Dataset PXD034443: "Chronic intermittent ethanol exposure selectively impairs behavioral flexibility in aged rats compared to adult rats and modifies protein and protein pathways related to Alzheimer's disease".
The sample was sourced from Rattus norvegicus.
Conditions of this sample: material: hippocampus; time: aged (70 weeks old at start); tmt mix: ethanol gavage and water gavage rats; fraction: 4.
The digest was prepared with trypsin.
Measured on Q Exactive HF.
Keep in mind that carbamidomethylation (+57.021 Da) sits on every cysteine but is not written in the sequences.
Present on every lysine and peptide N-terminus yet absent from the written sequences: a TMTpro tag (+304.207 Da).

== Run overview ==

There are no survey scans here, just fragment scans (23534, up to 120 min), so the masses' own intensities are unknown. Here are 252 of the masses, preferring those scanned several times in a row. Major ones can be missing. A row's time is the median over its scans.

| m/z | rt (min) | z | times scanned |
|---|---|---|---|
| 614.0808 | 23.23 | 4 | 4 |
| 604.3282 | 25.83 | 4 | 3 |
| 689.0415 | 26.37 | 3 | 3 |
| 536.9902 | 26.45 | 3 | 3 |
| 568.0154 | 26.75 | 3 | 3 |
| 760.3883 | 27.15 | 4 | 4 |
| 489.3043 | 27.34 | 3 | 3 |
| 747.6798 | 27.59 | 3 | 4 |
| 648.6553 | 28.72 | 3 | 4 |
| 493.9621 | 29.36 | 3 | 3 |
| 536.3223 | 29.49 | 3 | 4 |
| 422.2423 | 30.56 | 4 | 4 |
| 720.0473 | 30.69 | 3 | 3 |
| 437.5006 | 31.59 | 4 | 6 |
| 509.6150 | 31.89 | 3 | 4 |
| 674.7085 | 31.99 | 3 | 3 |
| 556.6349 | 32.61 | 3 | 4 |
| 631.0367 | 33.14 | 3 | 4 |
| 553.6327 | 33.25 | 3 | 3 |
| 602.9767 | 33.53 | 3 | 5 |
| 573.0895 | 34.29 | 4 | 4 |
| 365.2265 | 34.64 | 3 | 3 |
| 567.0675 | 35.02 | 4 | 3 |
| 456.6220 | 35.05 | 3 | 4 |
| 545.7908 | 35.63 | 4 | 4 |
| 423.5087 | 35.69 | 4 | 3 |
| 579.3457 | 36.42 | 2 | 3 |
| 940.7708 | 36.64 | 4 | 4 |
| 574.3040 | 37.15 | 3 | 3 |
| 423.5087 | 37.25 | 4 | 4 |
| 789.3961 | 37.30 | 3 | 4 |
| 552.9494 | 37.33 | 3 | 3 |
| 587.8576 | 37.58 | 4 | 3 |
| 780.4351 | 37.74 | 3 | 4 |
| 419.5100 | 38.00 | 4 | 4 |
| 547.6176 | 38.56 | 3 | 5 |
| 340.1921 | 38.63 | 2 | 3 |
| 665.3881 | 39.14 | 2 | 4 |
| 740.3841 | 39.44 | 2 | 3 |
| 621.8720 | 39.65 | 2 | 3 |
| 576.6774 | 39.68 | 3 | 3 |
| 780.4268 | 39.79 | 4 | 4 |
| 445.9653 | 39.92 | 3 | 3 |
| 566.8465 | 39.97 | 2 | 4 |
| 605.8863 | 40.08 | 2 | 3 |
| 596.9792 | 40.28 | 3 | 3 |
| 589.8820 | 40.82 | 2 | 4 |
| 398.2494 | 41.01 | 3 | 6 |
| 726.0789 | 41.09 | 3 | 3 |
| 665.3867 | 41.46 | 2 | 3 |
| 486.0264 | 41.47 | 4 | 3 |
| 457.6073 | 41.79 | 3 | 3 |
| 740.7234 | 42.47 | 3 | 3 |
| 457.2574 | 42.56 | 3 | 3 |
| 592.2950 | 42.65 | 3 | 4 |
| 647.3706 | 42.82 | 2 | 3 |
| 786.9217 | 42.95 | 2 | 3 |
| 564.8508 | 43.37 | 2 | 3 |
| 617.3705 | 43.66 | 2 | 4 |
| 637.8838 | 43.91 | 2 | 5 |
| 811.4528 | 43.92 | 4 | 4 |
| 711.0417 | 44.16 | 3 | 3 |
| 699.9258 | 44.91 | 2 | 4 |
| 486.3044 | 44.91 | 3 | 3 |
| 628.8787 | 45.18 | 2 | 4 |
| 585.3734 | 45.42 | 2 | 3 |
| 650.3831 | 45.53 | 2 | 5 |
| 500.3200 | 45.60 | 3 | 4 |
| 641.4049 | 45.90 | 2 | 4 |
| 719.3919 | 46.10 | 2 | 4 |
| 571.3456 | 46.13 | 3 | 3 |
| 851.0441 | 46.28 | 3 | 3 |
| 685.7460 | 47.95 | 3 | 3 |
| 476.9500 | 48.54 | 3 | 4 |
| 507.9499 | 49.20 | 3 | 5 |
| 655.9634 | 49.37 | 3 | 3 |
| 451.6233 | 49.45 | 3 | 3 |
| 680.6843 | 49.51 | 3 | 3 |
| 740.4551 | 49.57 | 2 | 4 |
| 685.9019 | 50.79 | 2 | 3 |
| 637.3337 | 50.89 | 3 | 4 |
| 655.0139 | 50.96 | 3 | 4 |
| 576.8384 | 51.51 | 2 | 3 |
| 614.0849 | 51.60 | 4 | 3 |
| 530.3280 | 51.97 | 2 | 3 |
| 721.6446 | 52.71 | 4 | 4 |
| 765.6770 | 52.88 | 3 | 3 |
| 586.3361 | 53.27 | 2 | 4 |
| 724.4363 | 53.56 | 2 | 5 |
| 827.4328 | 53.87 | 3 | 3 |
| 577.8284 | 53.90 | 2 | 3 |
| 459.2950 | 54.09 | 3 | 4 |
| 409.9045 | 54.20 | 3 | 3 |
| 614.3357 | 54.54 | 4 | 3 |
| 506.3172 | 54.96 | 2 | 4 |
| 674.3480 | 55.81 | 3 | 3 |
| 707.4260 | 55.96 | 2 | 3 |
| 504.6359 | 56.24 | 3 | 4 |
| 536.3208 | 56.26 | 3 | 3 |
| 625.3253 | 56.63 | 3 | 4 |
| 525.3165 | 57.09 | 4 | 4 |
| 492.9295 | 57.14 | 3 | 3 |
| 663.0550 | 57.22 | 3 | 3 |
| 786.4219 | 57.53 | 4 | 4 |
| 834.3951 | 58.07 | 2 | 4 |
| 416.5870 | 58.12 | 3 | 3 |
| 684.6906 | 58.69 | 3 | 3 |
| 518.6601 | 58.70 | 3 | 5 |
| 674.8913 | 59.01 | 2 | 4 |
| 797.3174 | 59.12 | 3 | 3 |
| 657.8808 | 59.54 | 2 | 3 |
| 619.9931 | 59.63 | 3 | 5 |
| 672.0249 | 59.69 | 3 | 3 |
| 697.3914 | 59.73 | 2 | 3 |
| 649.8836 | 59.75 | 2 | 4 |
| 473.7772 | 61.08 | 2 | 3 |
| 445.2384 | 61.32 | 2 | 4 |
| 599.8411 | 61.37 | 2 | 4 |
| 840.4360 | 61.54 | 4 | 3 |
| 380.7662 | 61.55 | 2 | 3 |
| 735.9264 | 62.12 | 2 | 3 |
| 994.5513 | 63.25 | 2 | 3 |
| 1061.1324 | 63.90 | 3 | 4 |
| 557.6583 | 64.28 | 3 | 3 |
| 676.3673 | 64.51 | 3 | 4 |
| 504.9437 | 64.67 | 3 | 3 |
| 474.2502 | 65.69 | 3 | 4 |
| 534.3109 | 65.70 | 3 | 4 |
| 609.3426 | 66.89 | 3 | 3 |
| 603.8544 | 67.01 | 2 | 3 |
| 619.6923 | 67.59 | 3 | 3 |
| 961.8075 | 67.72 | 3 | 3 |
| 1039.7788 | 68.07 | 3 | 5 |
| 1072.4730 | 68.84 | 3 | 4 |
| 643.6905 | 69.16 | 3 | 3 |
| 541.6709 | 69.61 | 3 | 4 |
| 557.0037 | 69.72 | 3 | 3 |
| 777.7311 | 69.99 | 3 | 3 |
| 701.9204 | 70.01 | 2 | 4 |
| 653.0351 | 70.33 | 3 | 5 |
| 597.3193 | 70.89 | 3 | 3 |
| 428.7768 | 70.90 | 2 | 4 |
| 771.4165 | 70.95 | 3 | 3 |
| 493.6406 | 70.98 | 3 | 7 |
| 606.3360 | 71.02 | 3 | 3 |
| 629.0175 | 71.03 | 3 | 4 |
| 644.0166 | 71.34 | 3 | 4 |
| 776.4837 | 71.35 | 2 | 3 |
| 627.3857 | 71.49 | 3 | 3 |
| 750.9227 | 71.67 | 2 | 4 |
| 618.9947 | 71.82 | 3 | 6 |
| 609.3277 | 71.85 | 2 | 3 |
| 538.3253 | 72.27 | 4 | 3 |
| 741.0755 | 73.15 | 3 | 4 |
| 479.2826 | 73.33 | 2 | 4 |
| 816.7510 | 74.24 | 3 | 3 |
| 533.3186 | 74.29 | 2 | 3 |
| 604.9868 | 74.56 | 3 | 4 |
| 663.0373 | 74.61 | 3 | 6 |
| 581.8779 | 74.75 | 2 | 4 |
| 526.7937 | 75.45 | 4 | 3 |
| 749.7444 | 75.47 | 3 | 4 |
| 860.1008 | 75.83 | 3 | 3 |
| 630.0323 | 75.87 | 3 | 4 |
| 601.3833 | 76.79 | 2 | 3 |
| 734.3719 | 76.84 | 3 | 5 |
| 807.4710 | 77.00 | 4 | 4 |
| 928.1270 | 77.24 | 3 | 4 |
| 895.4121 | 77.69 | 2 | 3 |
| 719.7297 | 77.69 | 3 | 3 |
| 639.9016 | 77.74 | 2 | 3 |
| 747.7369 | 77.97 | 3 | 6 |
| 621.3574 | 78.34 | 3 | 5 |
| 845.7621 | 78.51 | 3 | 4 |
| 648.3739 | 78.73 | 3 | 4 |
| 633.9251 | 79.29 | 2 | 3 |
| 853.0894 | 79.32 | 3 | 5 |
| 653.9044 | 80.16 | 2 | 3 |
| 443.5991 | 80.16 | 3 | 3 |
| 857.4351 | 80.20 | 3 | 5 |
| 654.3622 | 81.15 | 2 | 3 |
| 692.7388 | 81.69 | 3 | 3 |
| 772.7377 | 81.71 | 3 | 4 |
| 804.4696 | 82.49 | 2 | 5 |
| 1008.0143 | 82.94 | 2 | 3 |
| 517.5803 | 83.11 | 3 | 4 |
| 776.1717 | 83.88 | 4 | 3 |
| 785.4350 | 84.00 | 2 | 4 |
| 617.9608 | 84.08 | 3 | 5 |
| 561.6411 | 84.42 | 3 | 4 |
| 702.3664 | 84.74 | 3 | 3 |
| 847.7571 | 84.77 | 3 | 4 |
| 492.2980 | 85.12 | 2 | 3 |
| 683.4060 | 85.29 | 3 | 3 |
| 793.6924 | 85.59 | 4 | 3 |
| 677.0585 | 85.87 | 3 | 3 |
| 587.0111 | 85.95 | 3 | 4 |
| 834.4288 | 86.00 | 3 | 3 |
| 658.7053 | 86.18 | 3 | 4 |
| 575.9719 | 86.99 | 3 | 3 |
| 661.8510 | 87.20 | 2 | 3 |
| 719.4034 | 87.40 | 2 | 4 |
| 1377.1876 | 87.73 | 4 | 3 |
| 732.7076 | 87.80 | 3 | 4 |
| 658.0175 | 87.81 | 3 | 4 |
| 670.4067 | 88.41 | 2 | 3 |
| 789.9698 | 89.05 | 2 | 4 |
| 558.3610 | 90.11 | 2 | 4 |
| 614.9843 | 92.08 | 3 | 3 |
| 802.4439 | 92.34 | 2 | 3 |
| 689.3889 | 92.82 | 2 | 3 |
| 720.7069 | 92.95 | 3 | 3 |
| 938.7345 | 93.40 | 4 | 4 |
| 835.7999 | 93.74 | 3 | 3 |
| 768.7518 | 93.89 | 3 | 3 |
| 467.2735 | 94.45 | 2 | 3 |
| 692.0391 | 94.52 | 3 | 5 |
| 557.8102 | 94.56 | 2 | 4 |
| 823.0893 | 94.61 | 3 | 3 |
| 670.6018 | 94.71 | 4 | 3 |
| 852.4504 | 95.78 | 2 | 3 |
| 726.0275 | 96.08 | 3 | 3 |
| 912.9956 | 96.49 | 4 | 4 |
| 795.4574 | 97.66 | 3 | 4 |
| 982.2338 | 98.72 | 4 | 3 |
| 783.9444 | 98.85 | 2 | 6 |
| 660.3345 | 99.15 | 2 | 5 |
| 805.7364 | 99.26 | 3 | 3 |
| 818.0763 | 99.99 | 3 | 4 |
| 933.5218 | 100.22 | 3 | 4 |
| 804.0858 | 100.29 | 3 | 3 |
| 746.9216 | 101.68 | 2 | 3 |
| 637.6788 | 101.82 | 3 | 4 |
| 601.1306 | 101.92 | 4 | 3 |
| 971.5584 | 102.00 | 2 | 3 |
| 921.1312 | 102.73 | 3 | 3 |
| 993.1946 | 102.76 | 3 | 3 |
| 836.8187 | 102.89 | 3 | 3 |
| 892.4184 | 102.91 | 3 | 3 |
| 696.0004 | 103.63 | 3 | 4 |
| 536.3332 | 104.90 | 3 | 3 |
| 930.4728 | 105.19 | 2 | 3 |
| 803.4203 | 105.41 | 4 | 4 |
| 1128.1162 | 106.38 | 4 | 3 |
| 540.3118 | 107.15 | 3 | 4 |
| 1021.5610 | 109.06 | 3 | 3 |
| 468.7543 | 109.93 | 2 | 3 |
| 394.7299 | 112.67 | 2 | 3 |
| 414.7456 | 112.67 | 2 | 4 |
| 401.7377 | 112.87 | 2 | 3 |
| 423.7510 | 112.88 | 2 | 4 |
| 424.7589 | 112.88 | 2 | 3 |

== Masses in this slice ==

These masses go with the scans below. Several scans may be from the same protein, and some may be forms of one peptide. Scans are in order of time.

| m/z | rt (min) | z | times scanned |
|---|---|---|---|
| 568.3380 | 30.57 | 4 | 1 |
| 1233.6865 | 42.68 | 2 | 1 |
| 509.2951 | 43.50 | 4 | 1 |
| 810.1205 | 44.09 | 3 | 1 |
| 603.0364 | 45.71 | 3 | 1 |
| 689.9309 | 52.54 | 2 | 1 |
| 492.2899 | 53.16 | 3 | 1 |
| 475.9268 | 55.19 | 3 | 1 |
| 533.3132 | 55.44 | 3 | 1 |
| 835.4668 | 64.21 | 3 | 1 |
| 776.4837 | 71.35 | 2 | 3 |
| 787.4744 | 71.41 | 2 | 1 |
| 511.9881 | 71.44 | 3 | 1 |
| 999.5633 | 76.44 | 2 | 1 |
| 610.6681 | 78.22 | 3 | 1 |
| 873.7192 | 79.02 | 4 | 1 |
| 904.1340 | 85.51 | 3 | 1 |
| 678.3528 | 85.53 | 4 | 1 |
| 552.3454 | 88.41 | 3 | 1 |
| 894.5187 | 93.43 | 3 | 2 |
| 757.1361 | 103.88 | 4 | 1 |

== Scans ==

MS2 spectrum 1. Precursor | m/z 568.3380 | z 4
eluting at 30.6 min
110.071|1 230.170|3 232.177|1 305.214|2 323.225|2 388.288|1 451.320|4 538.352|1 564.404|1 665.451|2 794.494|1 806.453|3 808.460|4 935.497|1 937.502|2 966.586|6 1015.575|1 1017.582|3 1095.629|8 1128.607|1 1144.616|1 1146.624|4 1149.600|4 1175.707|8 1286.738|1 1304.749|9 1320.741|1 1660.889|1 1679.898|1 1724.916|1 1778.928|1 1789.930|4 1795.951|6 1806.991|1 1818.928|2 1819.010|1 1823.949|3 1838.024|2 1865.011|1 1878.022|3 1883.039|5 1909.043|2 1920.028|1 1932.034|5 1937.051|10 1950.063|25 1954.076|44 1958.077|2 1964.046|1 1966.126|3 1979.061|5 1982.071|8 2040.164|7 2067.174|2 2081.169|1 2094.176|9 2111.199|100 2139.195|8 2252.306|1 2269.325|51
Interpretation: NKDEPQRETLK
Chance of being right: 0.90
From: CD9 antigen (Cd9, P40241)
Peak labels:
451.320,y1 +K
564.404,y2 +L
665.451,y3 +T
794.494,y4 +E
1175.707,y7 +PQR
1304.749,y8 +E
966.586,b3 +NKD
1095.629,b4 +E
1320.741,b6 +PQ
1286.738,y8-H2O
305.214,tag ion

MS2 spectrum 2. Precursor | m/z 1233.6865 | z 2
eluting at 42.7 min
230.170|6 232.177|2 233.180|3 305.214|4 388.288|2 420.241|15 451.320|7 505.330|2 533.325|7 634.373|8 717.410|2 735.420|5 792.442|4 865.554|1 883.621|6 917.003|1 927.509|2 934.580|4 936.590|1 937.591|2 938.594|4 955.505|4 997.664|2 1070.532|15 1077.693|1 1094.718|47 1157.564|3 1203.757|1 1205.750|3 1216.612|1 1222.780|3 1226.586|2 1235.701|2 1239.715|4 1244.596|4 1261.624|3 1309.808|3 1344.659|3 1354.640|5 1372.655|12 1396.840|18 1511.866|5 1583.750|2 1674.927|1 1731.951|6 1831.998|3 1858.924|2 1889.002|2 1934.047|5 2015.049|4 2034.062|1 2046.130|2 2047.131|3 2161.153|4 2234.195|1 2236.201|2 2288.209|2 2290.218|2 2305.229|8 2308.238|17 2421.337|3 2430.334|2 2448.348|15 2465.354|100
Interpretation: DITTGYDSSQPNKK
Chance of being right: 0.99
From: RCG40012, isoform CRA_a (Pgm2l1, A6I6M0)
Peak labels:
451.320,y1 +K
883.621,y2 +K
997.664,y3 +N
1094.718,y4 +P
1222.780,y5 +Q
1309.808,y6 +S
1396.840,y7 +S
1511.866,y8 +D
1674.927,y9 +Y
1731.951,y10 +G
917.003,y11++ +T
1934.047,y12 +T
2047.131,y13 +I
420.241,b1 +D
533.325,b2 +I
634.373,b3 +T
735.420,b4 +T
792.442,b5 +G
955.505,b6 +Y
1070.532,b7 +D
1157.564,b8 +S
1244.596,b9 +S
1372.655,b10 +Q
1583.750,b12 +PN
1077.693,y4-NH3
1205.750,y5-NH3
717.410,b4-H2O
1226.586,b9-H2O
1354.640,b10-H2O
505.330,a2
927.509,a6
1344.659,a10
305.214,tag ion

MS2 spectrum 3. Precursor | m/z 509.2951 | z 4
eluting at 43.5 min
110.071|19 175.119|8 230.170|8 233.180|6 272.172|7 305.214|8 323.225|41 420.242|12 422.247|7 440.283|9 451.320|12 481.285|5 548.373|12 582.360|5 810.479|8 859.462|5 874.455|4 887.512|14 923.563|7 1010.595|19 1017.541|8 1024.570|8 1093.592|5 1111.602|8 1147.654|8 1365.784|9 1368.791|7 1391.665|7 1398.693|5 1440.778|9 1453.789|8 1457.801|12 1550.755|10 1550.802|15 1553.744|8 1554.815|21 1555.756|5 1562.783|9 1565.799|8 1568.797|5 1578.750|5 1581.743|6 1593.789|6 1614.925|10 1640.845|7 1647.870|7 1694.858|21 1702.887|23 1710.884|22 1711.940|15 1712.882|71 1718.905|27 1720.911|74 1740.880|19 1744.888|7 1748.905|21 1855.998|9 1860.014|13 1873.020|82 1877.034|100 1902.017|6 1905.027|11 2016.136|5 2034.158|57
Interpretation: not identified

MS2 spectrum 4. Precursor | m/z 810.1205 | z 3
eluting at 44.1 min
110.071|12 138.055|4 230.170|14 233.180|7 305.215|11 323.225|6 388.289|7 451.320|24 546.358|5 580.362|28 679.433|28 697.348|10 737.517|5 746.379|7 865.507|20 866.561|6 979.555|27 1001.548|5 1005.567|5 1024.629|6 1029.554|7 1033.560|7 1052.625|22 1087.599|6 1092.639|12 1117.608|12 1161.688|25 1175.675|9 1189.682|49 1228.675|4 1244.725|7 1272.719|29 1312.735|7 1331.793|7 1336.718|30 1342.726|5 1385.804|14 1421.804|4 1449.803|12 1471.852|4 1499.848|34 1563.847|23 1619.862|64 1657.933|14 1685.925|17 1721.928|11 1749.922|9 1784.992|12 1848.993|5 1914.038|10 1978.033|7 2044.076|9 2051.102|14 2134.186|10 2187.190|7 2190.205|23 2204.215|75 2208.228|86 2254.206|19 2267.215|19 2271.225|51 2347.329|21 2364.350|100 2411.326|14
Interpretation: KEGEHM(ox)INWVEK
Chance of being right: 0.99
From: ATP synthase peripheral stalk subunit b, mitochondrial (Atp5pb, P19511)
Peak labels:
451.320,y1 +K
580.362,y2 +E
679.433,y3 +V
865.507,y4 +W
979.555,y5 +N
1092.639,y6 +I
737.517,b1 +K
866.561,b2 +E
1052.625,b4 +GE
1189.682,b5 +H
1336.718,b6 +M(ox)
1449.803,b7 +I
1563.847,b8 +N
1749.922,b9 +W
1848.993,b10 +V
1978.033,b11 +E
1175.675,y7-CH4SO
1312.735,y8-CH4SO
1272.719,b6-CH4SO
1385.804,b7-CH4SO
1499.848,b8-CH4SO
1685.925,b9-CH4SO
1784.992,b10-CH4SO
1914.038,b11-CH4SO
1024.629,a4
1161.688,a5
1421.804,a7
1721.928,a9
110.071,imm H
305.215,tag ion

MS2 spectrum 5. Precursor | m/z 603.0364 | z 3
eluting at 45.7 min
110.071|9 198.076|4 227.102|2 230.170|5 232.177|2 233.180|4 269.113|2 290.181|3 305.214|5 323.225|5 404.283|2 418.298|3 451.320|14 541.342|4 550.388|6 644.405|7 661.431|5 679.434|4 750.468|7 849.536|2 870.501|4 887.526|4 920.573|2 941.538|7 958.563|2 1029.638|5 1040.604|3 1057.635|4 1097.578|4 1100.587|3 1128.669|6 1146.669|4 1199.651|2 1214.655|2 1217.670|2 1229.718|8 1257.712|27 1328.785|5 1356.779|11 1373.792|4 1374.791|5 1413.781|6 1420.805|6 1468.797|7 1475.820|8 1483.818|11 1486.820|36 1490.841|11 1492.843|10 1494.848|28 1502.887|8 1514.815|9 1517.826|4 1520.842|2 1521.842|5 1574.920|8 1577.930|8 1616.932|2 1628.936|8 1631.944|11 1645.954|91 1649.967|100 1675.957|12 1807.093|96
Interpretation: LSRPEAVAEVK
Chance of being right: 0.99
From: Protrudin (Zfyve27, Q6P7B7)
Peak labels:
451.320,y1 +K
550.388,y2 +V
679.434,y3 +E
750.468,y4 +A
849.536,y5 +V
920.573,y6 +A
1146.669,y8 +PE
418.298,b1 +L
661.431,b3 +SR
887.526,b5 +PE
958.563,b6 +A
1057.635,b7 +V
1128.669,b8 +A
1257.712,b9 +E
1356.779,b10 +V
644.405,b3-NH3
870.501,b5-NH3
941.538,b6-NH3
1040.604,b7-NH3
1029.638,a7
1229.718,a9
1328.785,a10
1807.093,parent
305.214,tag ion

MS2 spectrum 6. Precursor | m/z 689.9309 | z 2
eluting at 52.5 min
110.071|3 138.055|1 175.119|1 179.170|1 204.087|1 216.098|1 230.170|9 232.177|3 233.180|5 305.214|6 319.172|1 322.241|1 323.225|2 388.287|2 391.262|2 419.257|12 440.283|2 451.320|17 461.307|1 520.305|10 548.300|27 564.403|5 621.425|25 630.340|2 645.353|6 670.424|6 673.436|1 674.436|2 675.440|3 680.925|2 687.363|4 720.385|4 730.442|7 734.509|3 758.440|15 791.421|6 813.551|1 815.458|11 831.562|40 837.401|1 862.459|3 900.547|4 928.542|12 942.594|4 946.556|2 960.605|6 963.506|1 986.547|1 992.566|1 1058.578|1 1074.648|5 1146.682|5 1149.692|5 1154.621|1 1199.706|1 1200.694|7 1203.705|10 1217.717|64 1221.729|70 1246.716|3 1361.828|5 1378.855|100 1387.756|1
Interpretation: NEPIGLK
Chance of being right: 0.99
From: Katanin p80 WD40 repeat-containing subunit B1 (Katnb1, A0A0G2JX20)
Peak labels:
451.320,y1 +K
564.403,y2 +L
621.425,y3 +G
734.509,y4 +I
831.562,y5 +P
960.605,y6 +E
419.257,b1 +N
548.300,b2 +E
645.353,b3 +P
758.440,b4 +I
815.458,b5 +G
928.542,b6 +L
942.594,y6-H2O
391.262,a1
520.305,a2
730.442,a4
900.547,a6
680.925,parent-H2O++
1378.855,parent
305.214,tag ion

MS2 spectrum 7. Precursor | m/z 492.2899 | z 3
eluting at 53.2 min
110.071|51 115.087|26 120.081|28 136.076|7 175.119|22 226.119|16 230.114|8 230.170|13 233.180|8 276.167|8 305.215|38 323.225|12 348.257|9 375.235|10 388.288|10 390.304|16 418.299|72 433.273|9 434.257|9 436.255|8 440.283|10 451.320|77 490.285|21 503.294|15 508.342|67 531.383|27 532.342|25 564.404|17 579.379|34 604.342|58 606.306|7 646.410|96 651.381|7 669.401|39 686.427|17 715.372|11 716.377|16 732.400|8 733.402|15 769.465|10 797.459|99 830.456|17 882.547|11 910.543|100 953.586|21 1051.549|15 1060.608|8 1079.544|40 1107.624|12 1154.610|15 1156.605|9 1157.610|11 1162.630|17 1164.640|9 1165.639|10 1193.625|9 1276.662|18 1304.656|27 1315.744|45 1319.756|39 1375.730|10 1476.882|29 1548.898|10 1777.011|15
Interpretation: LIDPQTQVTR
Chance of being right: 0.99
From: Adaptor protein, phosphotyrosine interacting with PH domain and leucine zipper 1 (Appl1, A0ABK0M7T7)
Peak labels:
175.119,y1 +R
276.167,y2 +T
375.235,y3 +V
503.294,y4 +Q
604.342,y5 +T
732.400,y6 +Q
418.299,b1 +L
531.383,b2 +I
646.410,b3 +D
715.372,y6-NH3
390.304,a1
305.215,tag ion

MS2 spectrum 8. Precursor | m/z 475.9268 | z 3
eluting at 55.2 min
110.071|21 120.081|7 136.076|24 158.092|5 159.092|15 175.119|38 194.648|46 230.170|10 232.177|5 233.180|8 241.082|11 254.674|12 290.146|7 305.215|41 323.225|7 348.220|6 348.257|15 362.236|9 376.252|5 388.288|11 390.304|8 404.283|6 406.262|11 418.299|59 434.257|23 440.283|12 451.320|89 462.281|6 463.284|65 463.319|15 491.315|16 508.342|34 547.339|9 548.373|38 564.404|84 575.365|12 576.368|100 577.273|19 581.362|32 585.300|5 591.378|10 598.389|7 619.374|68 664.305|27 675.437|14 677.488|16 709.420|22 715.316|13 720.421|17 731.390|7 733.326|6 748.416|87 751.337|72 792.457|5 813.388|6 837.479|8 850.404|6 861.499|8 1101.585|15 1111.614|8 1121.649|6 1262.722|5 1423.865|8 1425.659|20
Interpretation: TGLVSSTWDR
Chance of being right: 0.99
From: Adaptor protein, phosphotyrosine interacting with PH domain and leucine zipper 1 (Appl1, A0ABK0M7T7)
Peak labels:
175.119,y1 +R
290.146,y2 +D
577.273,y4 +TW
664.305,y5 +S
751.337,y6 +S
850.404,y7 +V
406.262,b1 +T
463.284,b2 +G
576.368,b3 +L
675.437,b4 +V
158.092,y1-NH3
733.326,y6-H2O
548.373,a3
159.092,imm W
305.215,tag ion

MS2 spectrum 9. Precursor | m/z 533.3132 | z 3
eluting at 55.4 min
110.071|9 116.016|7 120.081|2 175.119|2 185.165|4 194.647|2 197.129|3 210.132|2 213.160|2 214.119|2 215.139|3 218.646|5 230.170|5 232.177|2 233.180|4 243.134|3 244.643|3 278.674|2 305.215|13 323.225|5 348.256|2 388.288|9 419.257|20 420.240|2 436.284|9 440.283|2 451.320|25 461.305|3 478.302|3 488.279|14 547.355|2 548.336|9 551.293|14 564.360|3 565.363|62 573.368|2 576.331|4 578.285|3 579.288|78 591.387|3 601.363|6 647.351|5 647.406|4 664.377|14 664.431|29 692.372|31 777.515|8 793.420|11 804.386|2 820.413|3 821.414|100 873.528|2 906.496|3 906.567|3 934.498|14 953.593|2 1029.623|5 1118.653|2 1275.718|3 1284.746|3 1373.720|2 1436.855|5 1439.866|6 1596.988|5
Interpretation: NCIEIVNK
Chance of being right: 0.99
From: E3 UFM1-protein ligase 1 (Ufl1, B2GV24)
Peak labels:
451.320,y1 +K
565.363,y2 +N
664.431,y3 +V
777.515,y4 +I
419.257,b1 +N
579.288,b2 +C
692.372,b3 +I
821.414,b4 +E
934.498,b5 +I
547.355,y2-H2O
548.336,y2-NH3
647.406,y3-NH3
804.386,b4-NH3
551.293,a2
664.377,a3
793.420,a4
185.165,internal IV-CO
213.160,internal IV
214.119,internal VN
215.139,internal IE-CO
243.134,internal IE
305.215,tag ion

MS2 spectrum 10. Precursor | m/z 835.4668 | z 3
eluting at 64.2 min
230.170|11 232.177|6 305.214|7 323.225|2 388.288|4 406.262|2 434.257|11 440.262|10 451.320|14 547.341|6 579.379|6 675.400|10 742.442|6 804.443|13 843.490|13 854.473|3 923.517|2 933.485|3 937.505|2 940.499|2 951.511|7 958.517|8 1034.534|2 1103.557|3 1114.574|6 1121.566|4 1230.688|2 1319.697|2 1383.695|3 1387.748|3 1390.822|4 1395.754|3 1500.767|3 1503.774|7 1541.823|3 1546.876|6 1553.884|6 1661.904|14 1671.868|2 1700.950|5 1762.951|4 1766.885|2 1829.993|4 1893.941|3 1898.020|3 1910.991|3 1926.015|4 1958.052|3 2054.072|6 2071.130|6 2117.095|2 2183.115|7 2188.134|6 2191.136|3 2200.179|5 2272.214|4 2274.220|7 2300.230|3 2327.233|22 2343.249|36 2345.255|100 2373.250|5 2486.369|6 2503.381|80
Interpretation: ELQEFYKDTYQK
Chance of being right: 0.99
From: CD9 antigen (Cd9, P40241)
Peak labels:
451.320,y1 +K
579.379,y2 +Q
742.442,y3 +Y
843.490,y4 +T
958.517,y5 +D
1390.822,y6 +K
1553.884,y7 +Y
1700.950,y8 +F
1829.993,y9 +E
1958.052,y10 +Q
2071.130,y11 +L
434.257,b1 +E
547.341,b2 +L
675.400,b3 +Q
804.443,b4 +E
951.511,b5 +F
1114.574,b6 +Y
1546.876,b7 +K
1661.904,b8 +D
1762.951,b9 +T
1926.015,b10 +Y
2054.072,b11 +Q
940.499,y5-H2O
406.262,a1
923.517,a5
1898.020,a10
305.214,tag ion

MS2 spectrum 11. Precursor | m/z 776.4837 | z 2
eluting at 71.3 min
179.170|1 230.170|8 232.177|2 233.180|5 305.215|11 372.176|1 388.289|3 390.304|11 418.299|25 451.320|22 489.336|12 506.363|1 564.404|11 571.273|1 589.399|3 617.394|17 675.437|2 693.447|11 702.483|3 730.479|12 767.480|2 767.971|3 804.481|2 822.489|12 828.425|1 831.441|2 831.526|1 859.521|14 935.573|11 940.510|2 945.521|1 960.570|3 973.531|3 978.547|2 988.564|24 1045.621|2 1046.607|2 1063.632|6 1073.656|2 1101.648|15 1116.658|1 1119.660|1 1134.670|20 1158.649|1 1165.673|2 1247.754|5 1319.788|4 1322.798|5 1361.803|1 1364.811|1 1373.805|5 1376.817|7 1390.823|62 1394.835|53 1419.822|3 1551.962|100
Interpretation: IAQLEEIK
Chance of being right: 0.99
From: ATP synthase peripheral stalk subunit b, mitochondrial (Atp5pb, P19511)
Peak labels:
451.320,y1 +K
564.404,y2 +I
693.447,y3 +E
822.489,y4 +E
935.573,y5 +L
1063.632,y6 +Q
1134.670,y7 +A
418.299,b1 +I
489.336,b2 +A
617.394,b3 +Q
730.479,b4 +L
859.521,b5 +E
988.564,b6 +E
1101.648,b7 +I
675.437,y3-H2O
804.481,y4-H2O
1045.621,y6-H2O
1046.607,y6-NH3
1116.658,y7-H2O
390.304,a1
589.399,a3
702.483,a4
831.526,a5
960.570,a6
1073.656,a7
767.480,parent-H2O++
767.971,parent-NH3++
1551.962,parent
372.176,internal LEE
305.215,tag ion

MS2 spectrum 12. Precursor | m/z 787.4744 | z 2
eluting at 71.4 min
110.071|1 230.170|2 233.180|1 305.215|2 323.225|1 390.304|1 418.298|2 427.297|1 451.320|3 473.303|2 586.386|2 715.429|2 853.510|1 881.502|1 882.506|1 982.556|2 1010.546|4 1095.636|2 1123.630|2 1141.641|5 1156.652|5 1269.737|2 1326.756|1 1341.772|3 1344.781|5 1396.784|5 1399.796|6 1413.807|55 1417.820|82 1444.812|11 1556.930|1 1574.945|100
Interpretation: IAQLEEIK with a sodium ion in place of a proton (+21.982 Da); the site is not settled
Chance of being right: 0.40
Lower-ranked matches: something else, 0.60
From: ATP synthase peripheral stalk subunit b, mitochondrial (Atp5pb, P19511), if the peptide is right
Peak labels:
451.320,y1 +K
715.429,y3 +E(na)I
1156.652,y7
418.298,b1 +I
1010.546,b6
1123.630,b7 +I
390.304,a1
982.556,a6
1095.636,a7
305.215,tag ion

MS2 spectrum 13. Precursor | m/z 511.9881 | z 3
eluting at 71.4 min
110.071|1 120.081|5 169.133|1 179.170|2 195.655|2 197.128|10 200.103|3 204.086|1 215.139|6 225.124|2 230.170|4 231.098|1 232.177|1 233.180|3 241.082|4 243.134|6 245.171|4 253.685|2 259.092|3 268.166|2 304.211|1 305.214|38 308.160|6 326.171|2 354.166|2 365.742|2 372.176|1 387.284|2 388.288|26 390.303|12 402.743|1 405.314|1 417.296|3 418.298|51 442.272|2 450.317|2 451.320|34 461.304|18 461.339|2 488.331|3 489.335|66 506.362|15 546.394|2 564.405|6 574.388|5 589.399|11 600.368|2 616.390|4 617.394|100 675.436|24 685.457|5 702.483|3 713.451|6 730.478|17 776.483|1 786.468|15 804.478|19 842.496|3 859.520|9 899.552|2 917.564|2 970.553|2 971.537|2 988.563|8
Compared with scan 11, this peptide measures about 18.01 Da lighter. Shared peaks include that scan's b1, b2, b3, b4, b5, y1 and y2. Moved by the same mass: scan 11's b6 to 970.553, y3 to 675.436, y4 to 804.478, y5 to 917.564.
Interpretation: IAQLEE(-h2o)IK
Chance of being right: 0.90
From: ATP synthase peripheral stalk subunit b, mitochondrial (Atp5pb, P19511)
Peak labels:
451.320,y1 +K
564.405,y2 +I
675.436,y3 +E(-h2o)
804.478,y4 +E
402.743,y4++
917.564,y5 +L
418.298,b1 +I
489.335,b2 +A
617.394,b3 +Q
730.478,b4 +L
859.520,b5 +E
970.553,b6 +E(-h2o)
546.394,y2-H2O
786.468,y4-H2O
899.552,y5-H2O
600.368,b3-NH3
713.451,b4-NH3
842.496,b5-NH3
390.303,a1
461.339,a2
589.399,a3
702.483,a4
197.128,internal E(-h2o)I-CO
200.103,internal AQ
215.139,internal LE-CO
225.124,internal E(-h2o)I
241.082,internal EE(-h2o)
243.134,internal LE
354.166,internal LEE(-h2o)
305.214,tag ion

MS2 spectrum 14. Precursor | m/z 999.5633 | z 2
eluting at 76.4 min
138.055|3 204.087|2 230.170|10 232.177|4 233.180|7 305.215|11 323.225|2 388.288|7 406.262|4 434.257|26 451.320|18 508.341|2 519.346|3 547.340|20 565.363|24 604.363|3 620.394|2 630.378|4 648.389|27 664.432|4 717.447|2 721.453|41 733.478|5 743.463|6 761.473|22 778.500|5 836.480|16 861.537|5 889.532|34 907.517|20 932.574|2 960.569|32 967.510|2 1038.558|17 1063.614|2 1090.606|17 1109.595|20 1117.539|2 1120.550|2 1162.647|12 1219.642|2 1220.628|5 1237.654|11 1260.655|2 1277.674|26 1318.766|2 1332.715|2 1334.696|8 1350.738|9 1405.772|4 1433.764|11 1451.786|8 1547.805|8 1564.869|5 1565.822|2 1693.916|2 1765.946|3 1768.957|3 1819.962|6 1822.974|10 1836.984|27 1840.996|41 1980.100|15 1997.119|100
Interpretation: ELTLQAMADGVNK
Chance of being right: 0.99
From: Neuroendocrine convertase 2 (Pcsk2, P28841)
Peak labels:
451.320,y1 +K
565.363,y2 +N
664.432,y3 +V
721.453,y4 +G
836.480,y5 +D
907.517,y6 +A
1038.558,y7 +M
1109.595,y8 +A
1237.654,y9 +Q
1350.738,y10 +L
1451.786,y11 +T
1564.869,y12 +L
434.257,b1 +E
547.340,b2 +L
648.389,b3 +T
761.473,b4 +L
889.532,b5 +Q
960.569,b6 +A
1162.647,b8 +MA
1277.674,b9 +D
1334.696,b10 +G
1433.764,b11 +V
1547.805,b12 +N
1219.642,y9-H2O
1220.628,y9-NH3
630.378,b3-H2O
743.463,b4-H2O
1260.655,b9-NH3
406.262,a1
519.346,a2
620.394,a3
733.478,a4
861.537,a5
932.574,a6
1405.772,a11
305.215,tag ion

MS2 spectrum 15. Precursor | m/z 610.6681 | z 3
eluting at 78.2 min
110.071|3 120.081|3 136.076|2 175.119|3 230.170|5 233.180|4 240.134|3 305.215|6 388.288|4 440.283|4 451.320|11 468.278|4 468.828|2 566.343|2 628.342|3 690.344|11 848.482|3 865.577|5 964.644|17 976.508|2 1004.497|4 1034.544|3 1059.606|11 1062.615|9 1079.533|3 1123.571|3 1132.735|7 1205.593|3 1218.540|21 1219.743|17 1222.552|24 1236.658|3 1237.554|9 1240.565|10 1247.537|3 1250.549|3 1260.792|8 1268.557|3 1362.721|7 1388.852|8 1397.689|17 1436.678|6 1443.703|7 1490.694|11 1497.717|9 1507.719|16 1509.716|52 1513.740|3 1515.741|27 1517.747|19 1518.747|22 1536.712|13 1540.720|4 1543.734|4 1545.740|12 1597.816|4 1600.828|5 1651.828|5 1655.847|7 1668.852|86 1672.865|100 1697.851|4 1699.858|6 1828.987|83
Interpretation: YGASIGEFIDK with a sodium ion in place of a proton (+21.982 Da); the site is not settled
Chance of being right: 0.35
Lower-ranked matches: something else, 0.65
From: ATP synthase peripheral stalk subunit b, mitochondrial (Atp5pb, P19511), if the peptide is right
Peak labels:
451.320,y1 +K
566.343,y2 +D
1034.544,y6
1362.721,y10
468.278,b1 +Y
1004.497,b7
440.283,a1
976.508,a7
120.081,imm F
136.076,imm Y
305.215,tag ion

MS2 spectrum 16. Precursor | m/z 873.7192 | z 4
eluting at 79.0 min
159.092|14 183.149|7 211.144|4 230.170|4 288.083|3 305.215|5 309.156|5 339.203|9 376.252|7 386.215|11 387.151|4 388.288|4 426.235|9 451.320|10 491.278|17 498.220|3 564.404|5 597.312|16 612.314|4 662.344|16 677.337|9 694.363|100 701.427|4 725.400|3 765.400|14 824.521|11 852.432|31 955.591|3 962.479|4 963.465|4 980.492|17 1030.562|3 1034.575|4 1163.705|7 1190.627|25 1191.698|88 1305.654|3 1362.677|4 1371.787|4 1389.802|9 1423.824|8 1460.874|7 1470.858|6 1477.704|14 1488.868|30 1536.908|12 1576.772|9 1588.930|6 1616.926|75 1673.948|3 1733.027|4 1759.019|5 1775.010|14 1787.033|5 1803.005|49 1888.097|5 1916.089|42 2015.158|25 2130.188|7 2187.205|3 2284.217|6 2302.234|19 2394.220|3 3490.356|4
Interpretation: ALVVTIQEAHGLPVM(ox)DGQTQGSDPYIK
Chance of being right: 0.90
From: Synaptotagmin-11 (Syt11, O08835)
Peak labels:
451.320,y1 +K
564.404,y2 +I
824.521,y4 +PY
376.252,b1 +A
1423.824,b11
1536.908,b12 +L
1733.027,b14 +PV
1616.926,b13-NH3
305.215,tag ion

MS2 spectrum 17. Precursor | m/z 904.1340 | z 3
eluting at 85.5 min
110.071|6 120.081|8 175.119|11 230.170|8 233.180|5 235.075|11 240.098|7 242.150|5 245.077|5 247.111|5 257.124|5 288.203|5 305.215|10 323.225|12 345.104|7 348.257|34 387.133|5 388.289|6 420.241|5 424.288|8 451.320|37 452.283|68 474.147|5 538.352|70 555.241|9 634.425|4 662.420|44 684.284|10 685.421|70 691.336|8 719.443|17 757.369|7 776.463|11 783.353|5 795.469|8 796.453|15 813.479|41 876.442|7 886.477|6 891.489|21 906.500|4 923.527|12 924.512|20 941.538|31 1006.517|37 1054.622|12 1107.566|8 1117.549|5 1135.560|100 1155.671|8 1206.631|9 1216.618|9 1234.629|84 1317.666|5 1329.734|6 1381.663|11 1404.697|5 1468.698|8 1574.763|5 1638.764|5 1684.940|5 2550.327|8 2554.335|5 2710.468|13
Interpretation: FPLGGDDEVM(ox)SSTLQQFSK
Chance of being right: 0.99
From: Adaptor protein, phosphotyrosine interacting with PH domain and leucine zipper 1 (Appl1, A0ABK0M7T7)
Peak labels:
451.320,y1 +K
538.352,y2 +S
685.421,y3 +F
813.479,y4 +Q
941.538,y5 +Q
1054.622,y6 +L
1155.671,y7 +T
1329.734,y9 +SS
452.283,b1 +F
662.420,b3 +PL
719.443,b4 +G
776.463,b5 +G
891.489,b6 +D
1006.517,b7 +D
1135.560,b8 +E
1234.629,b9 +V
1381.663,b10 +M(ox)
1468.698,b11 +S
795.469,y4-H2O
796.453,y4-NH3
923.527,y5-H2O
924.512,y5-NH3
1117.549,b8-H2O
1216.618,b9-H2O
1317.666,b10-CH4SO
1404.697,b11-CH4SO
1638.764,b13-H2O
424.288,a1
634.425,a3
1107.566,a8
1206.631,a9
235.075,internal M(ox)S
242.150,internal LQ
245.077,internal DE
247.111,internal VM(ox)
257.124,internal QQ
345.104,internal GGDD
555.241,internal PLGGDD
120.081,imm F
305.215,tag ion

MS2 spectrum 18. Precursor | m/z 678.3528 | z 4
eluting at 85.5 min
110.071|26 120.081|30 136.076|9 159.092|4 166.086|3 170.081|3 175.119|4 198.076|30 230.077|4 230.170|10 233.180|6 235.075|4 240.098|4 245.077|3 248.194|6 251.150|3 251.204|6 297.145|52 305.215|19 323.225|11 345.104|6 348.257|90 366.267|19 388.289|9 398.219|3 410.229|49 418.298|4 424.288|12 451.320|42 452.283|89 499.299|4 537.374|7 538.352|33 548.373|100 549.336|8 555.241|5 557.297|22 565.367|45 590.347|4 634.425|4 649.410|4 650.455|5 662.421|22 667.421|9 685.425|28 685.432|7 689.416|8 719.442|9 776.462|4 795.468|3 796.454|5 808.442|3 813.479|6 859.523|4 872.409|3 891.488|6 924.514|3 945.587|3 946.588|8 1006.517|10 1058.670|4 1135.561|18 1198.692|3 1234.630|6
The same neutral mass as scan 17, in a different charge state and at about the same time. Shared peaks include that scan's b6, b7, b8, b9, y1, y2, y3 and y4.
Interpretation: FPLGGDDEVM(ox)SSTLQQFSK
Chance of being right: 0.99
From: Adaptor protein, phosphotyrosine interacting with PH domain and leucine zipper 1 (Appl1, A0ABK0M7T7)
Peak labels:
451.320,y1 +K
538.352,y2 +S
685.425,y3 +F
813.479,y4 +Q
452.283,b1 +F
549.336,b2 +P
662.421,b3 +L
719.442,b4 +G
776.462,b5 +G
891.488,b6 +D
1006.517,b7 +D
1135.561,b8 +E
1234.630,b9 +V
795.468,y4-H2O
796.454,y4-NH3
924.514,y5-NH3
424.288,a1
634.425,a3
230.077,internal GGD
345.104,internal GGDD
555.241,internal PLGGDD
120.081,imm F
305.215,tag ion

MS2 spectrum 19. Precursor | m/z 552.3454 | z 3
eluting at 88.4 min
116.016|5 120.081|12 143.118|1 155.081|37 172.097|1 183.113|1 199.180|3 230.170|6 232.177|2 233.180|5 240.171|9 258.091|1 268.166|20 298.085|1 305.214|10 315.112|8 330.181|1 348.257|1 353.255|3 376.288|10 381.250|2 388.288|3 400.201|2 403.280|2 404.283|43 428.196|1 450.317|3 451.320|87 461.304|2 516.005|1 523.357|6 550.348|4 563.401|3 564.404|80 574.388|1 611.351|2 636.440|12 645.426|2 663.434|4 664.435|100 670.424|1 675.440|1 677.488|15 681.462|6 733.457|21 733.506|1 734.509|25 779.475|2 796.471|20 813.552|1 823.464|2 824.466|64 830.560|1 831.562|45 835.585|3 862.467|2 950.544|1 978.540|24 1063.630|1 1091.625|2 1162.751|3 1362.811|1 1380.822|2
Interpretation: VFLCPGLLK
Chance of being right: 0.99
From: Adhesion G protein-coupled receptor L3 (Adgrl3, Q9Z173)
Peak labels:
451.320,y1 +K
564.404,y2 +L
677.488,y3 +L
734.509,y4 +G
831.562,y5 +P
404.283,b1 +V
664.435,b3 +FL
824.466,b4 +C
978.540,b6 +PG
1091.625,b7 +L
376.288,a1
523.357,a2
636.440,a3
796.471,a4
950.544,a6
1063.630,a7
155.081,internal PG
258.091,internal CP
268.166,internal PGL
315.112,internal CPG
381.250,internal PGLL
428.196,internal LCPG
120.081,imm F
305.214,tag ion

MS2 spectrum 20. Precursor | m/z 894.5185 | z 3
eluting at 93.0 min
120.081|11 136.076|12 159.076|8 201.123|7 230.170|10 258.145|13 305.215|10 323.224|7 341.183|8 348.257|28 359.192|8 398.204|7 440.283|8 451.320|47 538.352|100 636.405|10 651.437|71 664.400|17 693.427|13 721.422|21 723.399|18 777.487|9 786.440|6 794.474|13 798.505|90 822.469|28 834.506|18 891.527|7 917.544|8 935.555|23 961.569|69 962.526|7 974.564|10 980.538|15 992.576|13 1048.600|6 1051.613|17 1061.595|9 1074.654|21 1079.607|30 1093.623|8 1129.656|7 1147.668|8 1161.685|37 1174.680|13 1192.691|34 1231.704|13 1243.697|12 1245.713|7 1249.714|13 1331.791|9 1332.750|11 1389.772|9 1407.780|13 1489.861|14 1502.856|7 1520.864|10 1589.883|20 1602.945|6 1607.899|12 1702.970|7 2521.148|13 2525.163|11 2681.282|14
Interpretation: TGVTGPYVLGTGLSLYFLSK
Chance of being right: 0.99
From: ATP synthase peripheral stalk subunit b, mitochondrial (Atp5pb, P19511)
Peak labels:
451.320,y1 +K
538.352,y2 +S
651.437,y3 +L
798.505,y4 +F
961.569,y5 +Y
1074.654,y6 +L
1161.685,y7 +S
1331.791,y9 +GL
1489.861,y11 +GT
1602.945,y12 +L
980.538,b7
1079.607,b8 +V
1192.691,b9 +L
1249.714,b10 +G
1407.780,b12 +TG
1520.864,b13 +L
1607.899,b14 +S
962.526,b7-H2O
1061.595,b8-H2O
1174.680,b9-H2O
1231.704,b10-H2O
1332.750,b11-H2O
1389.772,b12-H2O
1502.856,b13-H2O
1589.883,b14-H2O
1702.970,b15-H2O
1051.613,a8
159.076,internal TG
201.123,internal VT
258.145,internal GVT
359.192,internal TGLS
120.081,imm F
136.076,imm Y
305.215,tag ion

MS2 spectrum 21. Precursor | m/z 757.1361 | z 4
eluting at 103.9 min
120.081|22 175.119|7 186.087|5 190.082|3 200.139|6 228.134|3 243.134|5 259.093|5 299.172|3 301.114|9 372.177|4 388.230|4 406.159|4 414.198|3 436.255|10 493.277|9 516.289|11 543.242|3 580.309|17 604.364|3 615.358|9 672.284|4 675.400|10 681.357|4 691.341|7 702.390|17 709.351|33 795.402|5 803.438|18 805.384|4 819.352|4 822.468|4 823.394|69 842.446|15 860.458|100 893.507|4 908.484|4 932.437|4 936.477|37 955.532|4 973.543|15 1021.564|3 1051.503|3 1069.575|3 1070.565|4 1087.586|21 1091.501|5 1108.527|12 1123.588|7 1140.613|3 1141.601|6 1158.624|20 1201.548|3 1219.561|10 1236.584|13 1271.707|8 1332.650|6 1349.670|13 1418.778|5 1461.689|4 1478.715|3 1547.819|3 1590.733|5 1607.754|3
Interpretation: MGSENLN(deam)GQLEEFLANIGTSVQNVR
Chance of being right: 0.98
From: Adaptor protein, phosphotyrosine interacting with PH domain and leucine zipper 1 (Appl1, A0ABK0M7T7)
Peak labels:
175.119,y1 +R
388.230,y3 +NV
516.289,y4 +Q
615.358,y5 +V
702.390,y6 +S
803.438,y7 +T
860.458,y8 +G
973.543,y9 +I
1087.586,y10 +N
1158.624,y11 +A
1271.707,y12 +L
1418.778,y13 +F
1547.819,y14 +E
436.255,b1 +M
493.277,b2 +G
580.309,b3 +S
709.351,b4 +E
823.394,b5 +N
936.477,b6 +L
1051.503,b7 +N(deam)
1108.527,b8 +G
1236.584,b9 +Q
1349.670,b10 +L
1478.715,b11 +E
1607.754,b12 +E
842.446,y8-H2O
955.532,y9-H2O
1069.575,y10-H2O
1070.565,y10-NH3
1140.613,y11-H2O
1141.601,y11-NH3
691.341,b4-H2O
805.384,b5-H2O
1091.501,b8-NH3
1219.561,b9-NH3
1332.650,b10-NH3
1461.689,b11-NH3
1590.733,b12-NH3
681.357,a4
795.402,a5
908.484,a6
186.087,internal GQ
200.139,internal NL-CO
228.134,internal NL
243.134,internal LE
259.093,internal EE
299.172,internal GQL
301.114,internal N(deam)GQ
372.177,internal LEE
406.159,internal EEF
414.198,internal LN(deam)GQ
120.081,imm F

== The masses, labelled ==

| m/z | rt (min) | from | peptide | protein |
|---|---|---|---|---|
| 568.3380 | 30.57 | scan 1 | NKDEPQRETLK | Cd9 |
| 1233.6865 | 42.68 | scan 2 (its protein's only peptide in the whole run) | DITTGYDSSQPNKK | Pgm2l1 (rests on one peptide) |
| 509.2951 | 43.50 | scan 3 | unassigned | - |
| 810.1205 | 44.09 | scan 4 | KEGEHM(ox)INWVEK | Atp5pb |
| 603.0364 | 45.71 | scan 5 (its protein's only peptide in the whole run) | LSRPEAVAEVK | Zfyve27 (rests on one peptide) |
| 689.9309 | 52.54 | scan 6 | NEPIGLK | Katnb1 |
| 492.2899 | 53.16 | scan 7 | LIDPQTQVTR | Appl1 |
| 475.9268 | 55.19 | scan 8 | TGLVSSTWDR | Appl1 |
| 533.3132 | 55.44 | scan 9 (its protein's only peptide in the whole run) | NCIEIVNK | Ufl1 (rests on one peptide) |
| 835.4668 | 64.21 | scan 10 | ELQEFYKDTYQK | Cd9 |
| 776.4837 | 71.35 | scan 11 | IAQLEEIK | Atp5pb |
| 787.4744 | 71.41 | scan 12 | IAQLEEIK with a sodium ion in place of a proton (+21.982 Da) (unlocalised) (only a guess) | Atp5pb, if the peptide is right |
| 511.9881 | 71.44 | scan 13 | IAQLEE(-h2o)IK | Atp5pb |
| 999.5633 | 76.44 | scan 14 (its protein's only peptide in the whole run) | ELTLQAMADGVNK | Pcsk2 (rests on one peptide) |
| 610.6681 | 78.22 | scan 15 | YGASIGEFIDK with a sodium ion in place of a proton (+21.982 Da) (unlocalised) (only a guess) | Atp5pb, if the peptide is right |
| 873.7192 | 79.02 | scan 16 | ALVVTIQEAHGLPVM(ox)DGQTQGSDPYIK | Syt11 |
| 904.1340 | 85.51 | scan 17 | FPLGGDDEVM(ox)SSTLQQFSK | Appl1 |
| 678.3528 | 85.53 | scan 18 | FPLGGDDEVM(ox)SSTLQQFSK | Appl1 |
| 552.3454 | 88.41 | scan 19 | VFLCPGLLK | Adgrl3 |
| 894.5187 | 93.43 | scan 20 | TGVTGPYVLGTGLSLYFLSK | Atp5pb |
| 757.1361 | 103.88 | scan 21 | MGSENLN(deam)GQLEEFLANIGTSVQNVR | Appl1 |

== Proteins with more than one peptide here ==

- Scans 1 and 10: 2 peptides of CD9 antigen (Cd9, P40241). These scans cover residues 118-129 and 132-142 of its 226 residues.
- Scans 4, 11, 13 and 20: 3 peptides of ATP synthase peripheral stalk subunit b, mitochondrial (Atp5pb, P19511). These scans cover residues 71-90, 132-139 and 210-221 of its 256 residues. Scans 12 and 15 may belong here too.
- Scans 7, 8, 17, 18 and 21: 4 peptides of Adaptor protein, phosphotyrosine interacting with PH domain and leucine zipper 1 (Appl1, A0ABK0M7T7). These scans cover residues 73-91, 213-237, 290-299 and 566-575 of its 720 residues.